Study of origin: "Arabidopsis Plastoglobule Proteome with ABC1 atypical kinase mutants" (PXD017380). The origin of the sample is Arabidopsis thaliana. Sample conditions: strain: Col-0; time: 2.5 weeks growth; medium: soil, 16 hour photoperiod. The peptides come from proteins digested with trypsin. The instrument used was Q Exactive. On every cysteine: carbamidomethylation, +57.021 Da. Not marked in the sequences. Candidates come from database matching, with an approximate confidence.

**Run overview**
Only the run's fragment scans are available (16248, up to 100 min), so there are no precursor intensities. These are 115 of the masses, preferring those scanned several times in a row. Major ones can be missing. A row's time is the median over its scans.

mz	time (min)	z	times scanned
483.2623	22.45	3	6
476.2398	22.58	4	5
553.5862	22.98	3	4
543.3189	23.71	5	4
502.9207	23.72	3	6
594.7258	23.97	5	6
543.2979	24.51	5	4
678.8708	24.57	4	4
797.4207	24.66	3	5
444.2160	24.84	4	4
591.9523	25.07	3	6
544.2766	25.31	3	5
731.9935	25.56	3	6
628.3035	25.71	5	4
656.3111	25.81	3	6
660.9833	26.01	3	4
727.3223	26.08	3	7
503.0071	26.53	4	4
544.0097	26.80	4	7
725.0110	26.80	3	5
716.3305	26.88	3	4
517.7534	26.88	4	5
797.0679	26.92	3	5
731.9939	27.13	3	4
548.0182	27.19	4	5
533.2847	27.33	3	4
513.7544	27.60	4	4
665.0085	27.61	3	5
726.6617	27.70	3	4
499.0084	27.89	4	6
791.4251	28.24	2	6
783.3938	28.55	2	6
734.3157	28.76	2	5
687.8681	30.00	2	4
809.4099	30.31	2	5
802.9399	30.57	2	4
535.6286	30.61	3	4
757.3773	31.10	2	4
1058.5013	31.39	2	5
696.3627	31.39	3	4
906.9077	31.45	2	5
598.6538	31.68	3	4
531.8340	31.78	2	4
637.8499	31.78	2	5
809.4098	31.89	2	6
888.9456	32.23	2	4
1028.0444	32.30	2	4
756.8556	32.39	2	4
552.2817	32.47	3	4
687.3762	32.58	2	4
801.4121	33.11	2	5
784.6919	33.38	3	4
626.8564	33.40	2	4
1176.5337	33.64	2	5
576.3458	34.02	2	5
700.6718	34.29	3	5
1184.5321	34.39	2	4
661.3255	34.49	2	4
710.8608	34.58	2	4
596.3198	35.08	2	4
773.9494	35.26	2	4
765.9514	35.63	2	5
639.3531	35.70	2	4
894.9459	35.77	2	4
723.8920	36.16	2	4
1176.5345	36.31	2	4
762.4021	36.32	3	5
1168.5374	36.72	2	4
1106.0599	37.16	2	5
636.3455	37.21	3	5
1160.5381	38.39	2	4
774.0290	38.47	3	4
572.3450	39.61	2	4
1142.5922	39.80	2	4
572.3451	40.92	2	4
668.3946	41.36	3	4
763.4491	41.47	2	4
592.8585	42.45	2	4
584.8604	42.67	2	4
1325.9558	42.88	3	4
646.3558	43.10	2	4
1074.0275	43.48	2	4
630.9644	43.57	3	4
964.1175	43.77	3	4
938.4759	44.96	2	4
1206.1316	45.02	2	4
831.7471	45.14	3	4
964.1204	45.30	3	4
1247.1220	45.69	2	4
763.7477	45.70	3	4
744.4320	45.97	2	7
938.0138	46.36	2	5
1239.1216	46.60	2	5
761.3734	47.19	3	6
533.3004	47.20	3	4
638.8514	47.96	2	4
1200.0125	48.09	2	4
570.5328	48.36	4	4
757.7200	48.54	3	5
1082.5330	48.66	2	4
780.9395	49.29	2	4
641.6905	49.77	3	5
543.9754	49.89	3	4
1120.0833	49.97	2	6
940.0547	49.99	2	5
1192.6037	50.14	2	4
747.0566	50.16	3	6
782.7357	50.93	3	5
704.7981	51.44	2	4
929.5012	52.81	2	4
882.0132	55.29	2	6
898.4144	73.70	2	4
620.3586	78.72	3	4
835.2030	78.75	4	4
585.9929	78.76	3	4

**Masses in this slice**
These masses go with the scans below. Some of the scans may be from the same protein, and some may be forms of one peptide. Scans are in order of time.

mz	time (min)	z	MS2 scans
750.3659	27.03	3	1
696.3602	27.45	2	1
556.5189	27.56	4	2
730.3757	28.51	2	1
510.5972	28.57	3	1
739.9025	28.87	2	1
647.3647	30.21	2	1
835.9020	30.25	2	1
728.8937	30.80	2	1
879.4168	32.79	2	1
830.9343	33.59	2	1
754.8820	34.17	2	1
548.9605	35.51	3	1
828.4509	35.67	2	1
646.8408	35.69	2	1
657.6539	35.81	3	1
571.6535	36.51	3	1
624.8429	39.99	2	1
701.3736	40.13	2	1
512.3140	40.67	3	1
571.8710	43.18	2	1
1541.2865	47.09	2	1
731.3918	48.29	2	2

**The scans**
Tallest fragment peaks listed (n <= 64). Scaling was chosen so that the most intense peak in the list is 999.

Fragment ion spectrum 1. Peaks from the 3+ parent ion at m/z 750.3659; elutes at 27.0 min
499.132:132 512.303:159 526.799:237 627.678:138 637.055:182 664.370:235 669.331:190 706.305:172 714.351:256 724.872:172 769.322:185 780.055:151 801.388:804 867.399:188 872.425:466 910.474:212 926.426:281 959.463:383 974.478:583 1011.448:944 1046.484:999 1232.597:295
Candidates, best first:
1) EGLVVM[+15.9949]DKESVSSASSDSHLR (0.90)
Source protein: Probable mitochondrial adenine nucleotide transporter BTL1 (At3g20240, Q9LJX5)
Labelled peaks: 512.303 = y4; 714.351 = y6; 801.388 = y7; 872.425 = y8; 959.463 = y9; 1046.484 = y10; 1232.597 = y12; 867.399 = y16-H2O++

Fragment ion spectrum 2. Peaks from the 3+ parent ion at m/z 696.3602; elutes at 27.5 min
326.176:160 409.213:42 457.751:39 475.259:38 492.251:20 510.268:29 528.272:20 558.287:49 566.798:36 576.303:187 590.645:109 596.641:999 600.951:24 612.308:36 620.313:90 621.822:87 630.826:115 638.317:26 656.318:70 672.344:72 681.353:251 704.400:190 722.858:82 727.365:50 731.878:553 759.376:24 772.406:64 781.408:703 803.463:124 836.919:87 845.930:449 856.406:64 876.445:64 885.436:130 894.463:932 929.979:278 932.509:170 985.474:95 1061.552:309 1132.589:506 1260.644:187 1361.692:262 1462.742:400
Candidates, best first:
1) EVAPEVTTQAEEVKTEQAK (0.99)
Source protein: Cytochrome c oxidase subunit 6b-1 (COX6B-1, Q9S7L9)
Labelled peaks: 475.259 = y4; 576.303 = y5; 704.400 = y6; 803.463 = y7; 932.509 = y8; 1061.552 = y9; 1132.589 = y10; 566.798 = y10++; 1260.644 = y11; 630.826 = y11++; 1361.692 = y12; 681.353 = y12++; 1462.742 = y13; 731.878 = y13++; 781.408 = y14++; 845.930 = y15++; 894.463 = y16++; 596.641 = y16+++; 929.979 = y17++; 558.287 = y5-H2O; 457.751 = y8-H2O++; 621.822 = y11-H2O++; 672.344 = y12-H2O++; 772.406 = y14-H2O++; 836.919 = y15-H2O++; 528.272 = internal-PEVTT

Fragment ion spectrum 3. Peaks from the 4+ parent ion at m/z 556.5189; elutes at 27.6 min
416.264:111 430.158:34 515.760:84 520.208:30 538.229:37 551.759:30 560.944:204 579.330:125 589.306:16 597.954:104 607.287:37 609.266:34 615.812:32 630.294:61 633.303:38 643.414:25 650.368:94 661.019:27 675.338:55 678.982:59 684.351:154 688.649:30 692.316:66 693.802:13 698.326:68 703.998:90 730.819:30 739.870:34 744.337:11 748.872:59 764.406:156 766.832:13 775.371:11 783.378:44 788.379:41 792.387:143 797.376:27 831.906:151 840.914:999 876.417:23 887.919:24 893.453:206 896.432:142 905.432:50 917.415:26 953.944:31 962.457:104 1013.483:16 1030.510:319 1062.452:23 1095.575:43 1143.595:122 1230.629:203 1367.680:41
Candidates, best first:
1) IGENEPSEHSIHENAYGLAR (0.99)
Source protein: Fructose-bisphosphate aldolase 8, cytosolic (FBA8, Q9LF98)
Labelled peaks: 416.264 = y4; 579.330 = y5; 650.368 = y6; 764.406 = y7; 893.453 = y8; 1030.510 = y9; 515.760 = y9++; 1143.595 = y10; 1230.629 = y11; 615.812 = y11++; 1367.680 = y12; 684.351 = y12++; 748.872 = y13++; 792.387 = y14++; 840.914 = y15++; 560.944 = y15+++; 905.432 = y16++; 962.457 = y17++; 703.998 = y19+++; 876.417 = y8-NH3; 1013.483 = y9-NH3; 675.338 = y12-H2O++; 739.870 = y13-H2O++; 783.378 = y14-H2O++; 831.906 = y15-H2O++; 896.432 = y16-H2O++; 953.944 = y17-NH3++; 1062.452 = b10-H2O; 430.158 = internal-GENE; 538.229 = internal-PSEHS

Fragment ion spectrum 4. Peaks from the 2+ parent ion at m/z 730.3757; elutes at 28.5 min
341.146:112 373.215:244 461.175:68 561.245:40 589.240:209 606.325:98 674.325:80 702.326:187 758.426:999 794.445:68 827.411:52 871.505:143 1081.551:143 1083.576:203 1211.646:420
Candidates, best first:
1) [-17.0265]-QHPDQIPSSQIAR (0.90)
Source protein: Carbon catabolite repressor protein 4 homolog 3 (CCR4-3, Q9LS39)
Labelled peaks: 758.426 = y7; 871.505 = y8; 1211.646 = y11; 606.325 = y11++; 589.240 = b5; 702.326 = b6; 561.245 = a5; 341.146 = internal-PDQ

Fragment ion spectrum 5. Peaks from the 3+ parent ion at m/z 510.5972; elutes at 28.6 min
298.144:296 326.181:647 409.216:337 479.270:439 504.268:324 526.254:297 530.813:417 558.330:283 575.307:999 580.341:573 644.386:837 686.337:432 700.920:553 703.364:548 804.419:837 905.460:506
Compared with scan 2, the neutral mass is about 557.29 Da lighter. Moved by the same mass: scan 2's y9 to 504.268 (y4 here), y10 to 575.307 (y5 here), y11 to 703.364 (y6 here), y12 to 804.419 (y7 here), y13 to 905.460 (y8 here).
Candidates, best first:
1) EVAPEVTTQAEEVK (0.90)
Source protein: Cytochrome c oxidase subunit 6b-1 (COX6B-1, Q9S7L9)
Labelled peaks: 504.268 = y4; 575.307 = y5; 703.364 = y6; 804.419 = y7; 905.460 = y8; 526.254 = b5; 686.337 = y6-NH3

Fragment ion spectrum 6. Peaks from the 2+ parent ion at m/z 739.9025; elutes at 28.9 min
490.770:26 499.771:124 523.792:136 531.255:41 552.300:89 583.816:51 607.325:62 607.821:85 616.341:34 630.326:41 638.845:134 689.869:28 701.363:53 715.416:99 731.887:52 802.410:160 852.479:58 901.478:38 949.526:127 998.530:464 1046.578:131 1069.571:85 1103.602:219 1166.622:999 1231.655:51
Candidates, best first:
1) IAQPAPVTAVSDGPR (0.99)
Source protein: Dihydrolipoyllysine-residue acetyltransferase component 4 of pyruvate dehydrogenase complex, chloroplastic (LTA2, Q9SQI8)
Labelled peaks: 531.255 = y5; 630.326 = y6; 701.363 = y7; 802.410 = y8; 901.478 = y9; 998.530 = y10; 499.771 = y10++; 1069.571 = y11; 1166.622 = y12; 583.816 = y12++; 490.770 = y10-H2O++; 638.845 = y13-H2O++

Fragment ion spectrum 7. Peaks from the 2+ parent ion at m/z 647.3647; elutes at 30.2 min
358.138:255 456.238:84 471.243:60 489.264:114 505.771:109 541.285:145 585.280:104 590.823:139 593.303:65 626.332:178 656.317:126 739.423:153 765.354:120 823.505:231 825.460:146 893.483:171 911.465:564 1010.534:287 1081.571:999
Candidates, best first:
1) IVAVGDLHGDLGK (0.99)
Source protein: Shewanella-like protein phosphatase 1 (SLP1, Q8L774)
Labelled peaks: 489.264 = y5; 626.332 = y6; 739.423 = y7; 911.465 = y9; 456.238 = y9++; 1010.534 = y10; 505.771 = y10++; 1081.571 = y11; 541.285 = y11++; 590.823 = y12++

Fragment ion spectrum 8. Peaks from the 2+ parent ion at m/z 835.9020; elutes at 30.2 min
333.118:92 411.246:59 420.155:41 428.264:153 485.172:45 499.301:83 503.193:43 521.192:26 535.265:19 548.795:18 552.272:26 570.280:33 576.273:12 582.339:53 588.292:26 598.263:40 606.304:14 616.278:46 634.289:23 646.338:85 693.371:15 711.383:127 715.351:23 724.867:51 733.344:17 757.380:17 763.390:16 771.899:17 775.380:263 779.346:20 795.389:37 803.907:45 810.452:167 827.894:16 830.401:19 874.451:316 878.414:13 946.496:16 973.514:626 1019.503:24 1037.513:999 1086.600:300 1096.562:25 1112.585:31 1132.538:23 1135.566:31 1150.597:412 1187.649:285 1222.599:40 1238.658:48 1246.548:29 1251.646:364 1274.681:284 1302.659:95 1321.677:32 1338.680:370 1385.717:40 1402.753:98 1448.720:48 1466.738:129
Candidates, best first:
1) GM[+15.9949]QSTIYVEM[+15.9949]APGVR (0.99)
Source protein: Probable N-acetyl-gamma-glutamyl-phosphate reductase, chloroplastic (At2g19940, Q93Z70)
Labelled peaks: 428.264 = y4; 499.301 = y5; 646.338 = y6; 775.380 = y7; 874.451 = y8; 1037.513 = y9; 1150.597 = y10; 1251.646 = y11; 1338.680 = y12; 1466.738 = y13; 420.155 = b4; 634.289 = b6; 582.339 = y6-CH4SO; 711.383 = y7-CH4SO; 810.452 = y8-CH4SO; 973.514 = y9-CH4SO; 1019.503 = y9-H2O; 1086.600 = y10-CH4SO; 1187.649 = y11-CH4SO; 1274.681 = y12-CH4SO; 1448.720 = y13-H2O; 724.867 = y13-H2O++; 503.193 = b5-H2O; 616.278 = b6-H2O; 779.346 = b7-H2O; 878.414 = b8-H2O; 803.907 = p-CH4SO++

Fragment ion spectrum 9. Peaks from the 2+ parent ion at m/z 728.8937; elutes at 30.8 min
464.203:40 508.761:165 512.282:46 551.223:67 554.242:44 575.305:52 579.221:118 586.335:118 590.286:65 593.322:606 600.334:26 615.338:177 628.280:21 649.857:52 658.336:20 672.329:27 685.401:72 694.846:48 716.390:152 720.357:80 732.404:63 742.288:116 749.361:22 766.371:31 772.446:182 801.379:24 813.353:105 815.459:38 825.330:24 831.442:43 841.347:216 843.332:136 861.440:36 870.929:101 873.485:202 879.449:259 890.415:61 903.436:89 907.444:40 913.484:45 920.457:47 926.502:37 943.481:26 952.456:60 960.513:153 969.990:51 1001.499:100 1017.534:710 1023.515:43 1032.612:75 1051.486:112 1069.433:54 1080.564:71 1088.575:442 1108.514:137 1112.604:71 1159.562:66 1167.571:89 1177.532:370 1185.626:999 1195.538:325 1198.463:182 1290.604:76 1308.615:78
Candidates, best first:
1) SALPAGSTSVSNPLR (0.99)
Source protein: Protein CLP1 homolog (CLPS3, Q9SR06)
Labelled peaks: 586.335 = y5; 685.401 = y6; 772.446 = y7; 873.485 = y8; 960.513 = y9; 1017.534 = y10; 1088.575 = y11; 1185.626 = y12; 593.322 = y12++; 649.857 = y13++; 943.481 = y9-NH3

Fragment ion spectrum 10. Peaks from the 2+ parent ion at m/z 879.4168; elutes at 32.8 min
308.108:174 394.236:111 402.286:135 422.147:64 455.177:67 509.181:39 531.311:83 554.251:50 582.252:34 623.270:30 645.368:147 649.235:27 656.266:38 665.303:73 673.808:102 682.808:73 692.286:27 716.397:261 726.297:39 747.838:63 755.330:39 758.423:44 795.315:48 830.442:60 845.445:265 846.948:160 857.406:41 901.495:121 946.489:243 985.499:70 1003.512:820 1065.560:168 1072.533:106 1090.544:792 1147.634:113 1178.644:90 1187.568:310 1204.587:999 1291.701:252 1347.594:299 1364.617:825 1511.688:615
Candidates, best first:
1) VFFCNSGTEANEAAIK (0.99)
Source protein: Acetylornithine aminotransferase, chloroplastic/mitochondrial (WIN1, Q9M8M7)
Labelled peaks: 531.311 = y5; 716.397 = y7; 845.445 = y8; 946.489 = y9; 1003.512 = y10; 1090.544 = y11; 1204.587 = y12; 1364.617 = y13; 682.808 = y13++; 1511.688 = y14; 554.251 = b4; 755.330 = b6; 985.499 = y10-H2O; 1072.533 = y11-H2O; 1187.568 = y12-NH3; 1347.594 = y13-NH3; 673.808 = y13-H2O++; 747.838 = y14-NH3++; 795.315 = b7-NH3; 308.108 = internal-FC; 455.177 = internal-FFC; 509.181 = internal-FCNS

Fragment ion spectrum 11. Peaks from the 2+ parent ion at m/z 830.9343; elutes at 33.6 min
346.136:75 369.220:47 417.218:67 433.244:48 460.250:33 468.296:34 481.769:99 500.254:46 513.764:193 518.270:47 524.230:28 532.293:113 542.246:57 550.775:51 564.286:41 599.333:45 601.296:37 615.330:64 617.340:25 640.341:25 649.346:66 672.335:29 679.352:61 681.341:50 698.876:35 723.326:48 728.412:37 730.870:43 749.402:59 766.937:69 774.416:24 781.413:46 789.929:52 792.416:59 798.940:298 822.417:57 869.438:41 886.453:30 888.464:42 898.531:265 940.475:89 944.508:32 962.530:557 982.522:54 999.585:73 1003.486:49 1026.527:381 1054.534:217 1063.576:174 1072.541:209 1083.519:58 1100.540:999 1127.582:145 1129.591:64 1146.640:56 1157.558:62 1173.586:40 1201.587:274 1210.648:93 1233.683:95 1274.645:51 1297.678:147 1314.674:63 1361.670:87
Candidates, best first:
1) VTVSFTPHLM[+15.9949]PM[+15.9949]IR (0.99)
Source protein: Probable N-acetyl-gamma-glutamyl-phosphate reductase, chloroplastic (At2g19940, Q93Z70)
Labelled peaks: 532.293 = y4; 792.416 = y6; 1026.527 = y8; 513.764 = y8++; 1127.582 = y9; 564.286 = y9++; 1274.645 = y10; 1361.670 = y11; 681.341 = y11++; 730.870 = y12++; 869.438 = b8; 982.522 = b9; 1129.591 = b10; 468.296 = y4-CH4SO; 615.330 = y5-CH4SO; 728.412 = y6-CH4SO; 962.530 = y8-CH4SO; 481.769 = y8-CH4SO++; 1063.576 = y9-CH4SO; 1210.648 = y10-CH4SO; 1297.678 = y11-CH4SO; 649.346 = y11-CH4SO++; 672.335 = y11-H2O++; 698.876 = y12-CH4SO++; 369.220 = b4-H2O; 617.340 = b6-H2O; 798.940 = p-CH4SO++; 822.417 = p-NH3++

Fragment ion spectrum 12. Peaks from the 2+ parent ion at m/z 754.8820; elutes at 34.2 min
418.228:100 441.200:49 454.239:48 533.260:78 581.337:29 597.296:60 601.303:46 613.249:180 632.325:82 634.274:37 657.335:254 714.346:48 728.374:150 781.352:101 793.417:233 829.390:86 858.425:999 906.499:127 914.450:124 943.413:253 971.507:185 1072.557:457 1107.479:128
Candidates, best first:
1) YSSVTLPEVDGDVK (0.90)
Source protein: hypothetical protein (AT9943_LOCUS14067, A0A7G2ESL0)
Labelled peaks: 418.228 = y4; 533.260 = y5; 632.325 = y6; 858.425 = y8; 971.507 = y9; 1072.557 = y10; 441.200 = internal-PEVD; 613.249 = internal-PEVDGD

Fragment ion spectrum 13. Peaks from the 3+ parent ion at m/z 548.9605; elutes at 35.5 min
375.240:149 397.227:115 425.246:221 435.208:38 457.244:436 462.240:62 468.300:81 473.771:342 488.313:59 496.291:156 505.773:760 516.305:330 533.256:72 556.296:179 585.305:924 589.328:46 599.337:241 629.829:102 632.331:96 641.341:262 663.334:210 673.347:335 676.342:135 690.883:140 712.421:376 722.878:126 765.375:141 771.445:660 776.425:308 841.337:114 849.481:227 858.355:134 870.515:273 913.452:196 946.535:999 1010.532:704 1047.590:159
Against scan 11, this peptide measures about 15.99 Da lighter. Moved by the same mass, divided by the ion's charge: that scan's y4 to 516.305, y6 to 776.425, y8 to 1010.532, y8++ to 505.773, y9++ to 556.296.
Candidates, best first:
1) VTVSFTPHLM[+15.9949]PMIR (0.95)
2) VTVSFTPHLMPM[+15.9949]IR (0.05)
The site of the modification is ambiguous.
Source protein: Probable N-acetyl-gamma-glutamyl-phosphate reductase, chloroplastic (At2g19940, Q93Z70)
Labelled peaks (top candidate): 516.305 = y4; 663.334 = y5; 776.425 = y6; 457.244 = y7++; 1010.532 = y8; 505.773 = y8++; 556.296 = y9++; 629.829 = y10++; 673.347 = y11++; 722.878 = y12++; 599.337 = y5-CH4SO; 712.421 = y6-CH4SO; 849.481 = y7-CH4SO; 425.246 = y7-CH4SO++; 946.535 = y8-CH4SO; 473.771 = y8-CH4SO++; 1047.590 = y9-CH4SO; 690.883 = y12-CH4SO++

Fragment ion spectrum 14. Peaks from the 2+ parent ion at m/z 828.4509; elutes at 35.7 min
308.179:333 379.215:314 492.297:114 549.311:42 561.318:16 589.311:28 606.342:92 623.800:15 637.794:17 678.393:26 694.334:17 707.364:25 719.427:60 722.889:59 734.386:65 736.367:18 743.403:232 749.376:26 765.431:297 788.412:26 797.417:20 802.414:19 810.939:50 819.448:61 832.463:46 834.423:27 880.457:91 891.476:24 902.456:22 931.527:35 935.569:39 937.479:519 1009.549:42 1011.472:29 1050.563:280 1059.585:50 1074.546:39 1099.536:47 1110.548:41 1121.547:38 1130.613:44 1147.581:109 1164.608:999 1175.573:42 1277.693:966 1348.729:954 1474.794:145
Candidates, best first:
1) GLHAINLGDSGFTVVR (0.99)
Source protein: Probable protein phosphatase 2C 80 (At5g66720, Q9LVQ8)
Labelled peaks: 678.393 = y6; 765.431 = y7; 880.457 = y8; 937.479 = y9; 1050.563 = y10; 1164.608 = y11; 1277.693 = y12; 1348.729 = y13; 743.403 = y14++; 308.179 = b3; 379.215 = b4; 492.297 = b5; 606.342 = b6; 719.427 = b7; 891.476 = b9; 1147.581 = y11-NH3; 734.386 = y14-H2O++; 589.311 = b6-NH3; 819.448 = p-H2O++

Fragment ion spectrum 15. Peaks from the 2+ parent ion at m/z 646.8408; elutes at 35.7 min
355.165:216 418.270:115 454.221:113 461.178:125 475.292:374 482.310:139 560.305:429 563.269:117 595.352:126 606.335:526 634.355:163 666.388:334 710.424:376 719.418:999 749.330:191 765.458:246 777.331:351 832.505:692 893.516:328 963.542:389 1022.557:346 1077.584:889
Candidates, best first:
1) SQNMILMGGLTK (0.99)
Source protein: NAD(P)H-quinone oxidoreductase subunit 5, chloroplastic (ndhF, P56752)
Labelled peaks: 418.270 = y4; 475.292 = y5; 606.335 = y6; 719.418 = y7; 832.505 = y8; 963.542 = y9; 1077.584 = y10; 461.178 = b4

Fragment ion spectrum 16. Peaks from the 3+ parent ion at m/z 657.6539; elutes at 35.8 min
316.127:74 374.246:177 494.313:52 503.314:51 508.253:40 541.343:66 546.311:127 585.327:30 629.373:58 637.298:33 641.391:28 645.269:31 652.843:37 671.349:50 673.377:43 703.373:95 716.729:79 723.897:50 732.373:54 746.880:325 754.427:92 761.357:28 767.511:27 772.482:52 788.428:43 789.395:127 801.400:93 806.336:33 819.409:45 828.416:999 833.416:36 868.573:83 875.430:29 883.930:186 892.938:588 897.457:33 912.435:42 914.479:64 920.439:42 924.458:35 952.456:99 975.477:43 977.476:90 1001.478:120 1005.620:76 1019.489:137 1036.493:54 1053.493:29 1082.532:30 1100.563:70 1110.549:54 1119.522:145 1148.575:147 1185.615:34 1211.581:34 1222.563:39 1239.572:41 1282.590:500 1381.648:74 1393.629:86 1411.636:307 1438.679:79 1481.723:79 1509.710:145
Candidates, best first:
1) WEYSTRPVYGWGDVGAK (0.99)
Source protein: Tocopherol cyclase, chloroplastic (VTE1, Q94FY7)
Labelled peaks: 374.246 = y4; 732.373 = y7; 789.395 = y8; 952.456 = y9; 1148.575 = y11; 652.843 = y12++; 703.373 = y13++; 746.880 = y14++; 828.416 = y15++; 892.938 = y16++; 316.127 = b2; 920.439 = b7; 1019.489 = b8; 1239.572 = b10; 819.409 = y15-H2O++; 883.930 = y16-H2O++; 806.336 = b6-NH3; 1001.478 = b8-H2O; 1222.563 = b10-NH3; 1211.581 = a10; 508.253 = internal-YSTR

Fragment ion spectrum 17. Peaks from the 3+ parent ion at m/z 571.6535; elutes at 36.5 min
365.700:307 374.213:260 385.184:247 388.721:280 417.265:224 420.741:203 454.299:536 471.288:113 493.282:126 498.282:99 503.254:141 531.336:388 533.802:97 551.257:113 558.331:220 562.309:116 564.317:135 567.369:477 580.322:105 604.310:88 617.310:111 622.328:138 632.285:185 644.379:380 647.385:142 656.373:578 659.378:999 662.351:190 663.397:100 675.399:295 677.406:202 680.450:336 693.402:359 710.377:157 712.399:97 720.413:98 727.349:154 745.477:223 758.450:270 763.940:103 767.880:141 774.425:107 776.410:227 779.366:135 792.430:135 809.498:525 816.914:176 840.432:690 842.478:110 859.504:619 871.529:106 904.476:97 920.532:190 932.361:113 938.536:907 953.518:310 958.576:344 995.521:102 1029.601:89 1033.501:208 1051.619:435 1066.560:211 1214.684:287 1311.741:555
Candidates, best first:
1) WSKPYIEEIIHAVK (0.99)
Source protein: Uroporphyrinogen decarboxylase 1, chloroplastic (HEME1, Q93ZB6)
Labelled peaks: 567.369 = y5; 680.450 = y6; 809.498 = y7; 938.536 = y8; 1051.619 = y9; 1214.684 = y10; 1311.741 = y11; 656.373 = y11++; 720.413 = y12++; 763.940 = y13++; 1033.501 = b8; 920.532 = y8-H2O; 385.184 = b3-NH3; 493.282 = internal-EIIH; 503.254 = internal-PYIE

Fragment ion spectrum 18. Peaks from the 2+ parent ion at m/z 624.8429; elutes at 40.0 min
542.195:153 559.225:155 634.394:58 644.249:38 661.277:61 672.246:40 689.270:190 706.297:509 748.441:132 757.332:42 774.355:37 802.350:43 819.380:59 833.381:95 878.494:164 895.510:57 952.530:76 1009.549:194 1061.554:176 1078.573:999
Candidates, best first: unidentified

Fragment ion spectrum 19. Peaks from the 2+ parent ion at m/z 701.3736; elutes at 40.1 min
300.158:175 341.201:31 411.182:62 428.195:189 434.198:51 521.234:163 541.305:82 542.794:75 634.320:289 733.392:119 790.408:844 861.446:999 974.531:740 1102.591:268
Candidates, best first:
1) DALQLAGVLSSDGR (0.99)
Source protein: Shewanella-like protein phosphatase 1 (SLP1, Q8L774)
Labelled peaks: 434.198 = y4; 521.234 = y5; 634.320 = y6; 733.392 = y7; 790.408 = y8; 861.446 = y9; 974.531 = y10; 1102.591 = y11; 300.158 = b3; 541.305 = b5; 542.794 = y11-H2O++

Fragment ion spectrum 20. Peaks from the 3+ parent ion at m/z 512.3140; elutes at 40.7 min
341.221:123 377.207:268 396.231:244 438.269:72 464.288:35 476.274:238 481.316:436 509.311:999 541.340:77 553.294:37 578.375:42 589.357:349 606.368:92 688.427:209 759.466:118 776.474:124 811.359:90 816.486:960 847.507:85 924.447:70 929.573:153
Candidates, best first:
1) PLAGGLPIGAVLVTEK (0.99)
Source protein: Acetylornithine aminotransferase, chloroplastic/mitochondrial (WIN1, Q9M8M7)
Labelled peaks: 377.207 = y3; 476.274 = y4; 589.357 = y5; 688.427 = y6; 759.466 = y7; 816.486 = y8; 929.573 = y9; 396.231 = b5; 509.311 = b6; 606.368 = b7; 776.474 = b9; 847.507 = b10; 481.316 = a6; 341.221 = internal-IGAV

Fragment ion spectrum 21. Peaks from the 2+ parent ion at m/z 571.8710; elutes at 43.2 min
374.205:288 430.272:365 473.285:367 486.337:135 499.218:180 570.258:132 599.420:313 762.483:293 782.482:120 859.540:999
Candidates, best first:
1) LGLPYLLVVR (0.90)
Source protein: Sodium-dependent phosphate transport protein 1, chloroplastic (ANTR1, O82390)
Labelled peaks: 486.337 = y4; 599.420 = y5; 762.483 = y6; 859.540 = y7; 430.272 = y7++; 374.205 = internal-LPY

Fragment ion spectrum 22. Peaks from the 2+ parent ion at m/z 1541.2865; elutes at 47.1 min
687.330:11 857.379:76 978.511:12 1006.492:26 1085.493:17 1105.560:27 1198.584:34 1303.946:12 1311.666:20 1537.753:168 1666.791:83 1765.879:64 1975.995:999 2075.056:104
Candidates, best first:
1) GTKLYQEADVP[+15.9949]GLYNLAMAIIDYRGHR via the M+1 peak (0.20)
2) GTKLYQEADVPGLYN[+0.9840]LAM[+15.9949]AIIDYRGHR (0.20)
3) GTKLYQEADVPGLYNLAM[+15.9949]AIIDYRGHR via the M+1 peak (0.10)
4) GTKLYQEADVPGLYNLAMAIIDYRGH[+15.9949]R via the M+1 peak (0.10)
5) none of these (0.40)
Source protein: Clustered mitochondria protein homolog (AT9943_LOCUS13402, A0A7G2EQQ3), if the peptide is right
Labelled peaks (top candidate): 1975.995 = y17; 2075.056 = y18; 1006.492 = b9; 1105.560 = b10

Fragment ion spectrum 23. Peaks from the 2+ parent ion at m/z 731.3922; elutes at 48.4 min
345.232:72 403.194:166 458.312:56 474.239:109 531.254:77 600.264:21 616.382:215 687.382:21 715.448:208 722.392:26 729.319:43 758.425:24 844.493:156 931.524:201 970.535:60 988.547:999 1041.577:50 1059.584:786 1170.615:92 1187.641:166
Candidates, best first: no confident match

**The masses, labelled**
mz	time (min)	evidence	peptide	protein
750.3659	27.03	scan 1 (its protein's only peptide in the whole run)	EGLVVM[+15.9949]DKESVSSASSDSHLR	At3g20240 (rests on one peptide)
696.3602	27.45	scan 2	EVAPEVTTQAEEVKTEQAK	COX6B-1
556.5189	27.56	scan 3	IGENEPSEHSIHENAYGLAR	FBA8
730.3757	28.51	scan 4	[-17.0265]-QHPDQIPSSQIAR	CCR4-3
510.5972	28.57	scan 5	EVAPEVTTQAEEVK	COX6B-1
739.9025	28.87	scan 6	IAQPAPVTAVSDGPR	LTA2
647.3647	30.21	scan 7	IVAVGDLHGDLGK	SLP1
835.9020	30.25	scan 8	GM[+15.9949]QSTIYVEM[+15.9949]APGVR	At2g19940
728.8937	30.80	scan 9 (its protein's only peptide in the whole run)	SALPAGSTSVSNPLR	CLPS3 (rests on one peptide)
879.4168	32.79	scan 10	VFFCNSGTEANEAAIK	WIN1
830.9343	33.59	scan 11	VTVSFTPHLM[+15.9949]PM[+15.9949]IR	At2g19940
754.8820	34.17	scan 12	YSSVTLPEVDGDVK	hypothetical protein (A0A7G2ESL0)
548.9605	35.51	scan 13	VTVSFTPHLM[+15.9949]PMIR (site uncertain)	At2g19940
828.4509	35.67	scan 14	GLHAINLGDSGFTVVR	At5g66720
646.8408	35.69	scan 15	SQNMILMGGLTK	ndhF
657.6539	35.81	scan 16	WEYSTRPVYGWGDVGAK	VTE1
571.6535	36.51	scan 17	WSKPYIEEIIHAVK	HEME1
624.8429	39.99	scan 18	unknown	-
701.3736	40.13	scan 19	DALQLAGVLSSDGR	SLP1
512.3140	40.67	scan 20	PLAGGLPIGAVLVTEK	WIN1
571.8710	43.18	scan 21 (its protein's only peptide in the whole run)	LGLPYLLVVR	ANTR1 (rests on one peptide)
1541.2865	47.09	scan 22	GTKLYQEADVP[+15.9949]GLYNLAMAIIDYRGHR via the M+1 peak (only a guess)	Clustered mitochondria protein homolog (A0A7G2EQQ3), if the peptide is right
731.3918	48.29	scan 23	unknown	-

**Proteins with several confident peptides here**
- Scans 2 and 5: 2 peptides of Cytochrome c oxidase subunit 6b-1 (COX6B-1, Q9S7L9). These scans cover residues 35-53 of its 191 residues.
- Scans 7 and 19: 2 peptides of Shewanella-like protein phosphatase 1 (SLP1, Q8L774). These scans cover residues 59-71 and 74-87 of its 389 residues.
- Scans 8, 11 and 13: 2 peptides of Probable N-acetyl-gamma-glutamyl-phosphate reductase, chloroplastic (At2g19940, Q93Z70). These scans cover residues 282-310 of its 401 residues.
- Scans 10 and 20: 2 peptides of Acetylornithine aminotransferase, chloroplastic/mitochondrial (WIN1, Q9M8M7). These scans cover residues 154-169 and 312-327 of its 457 residues.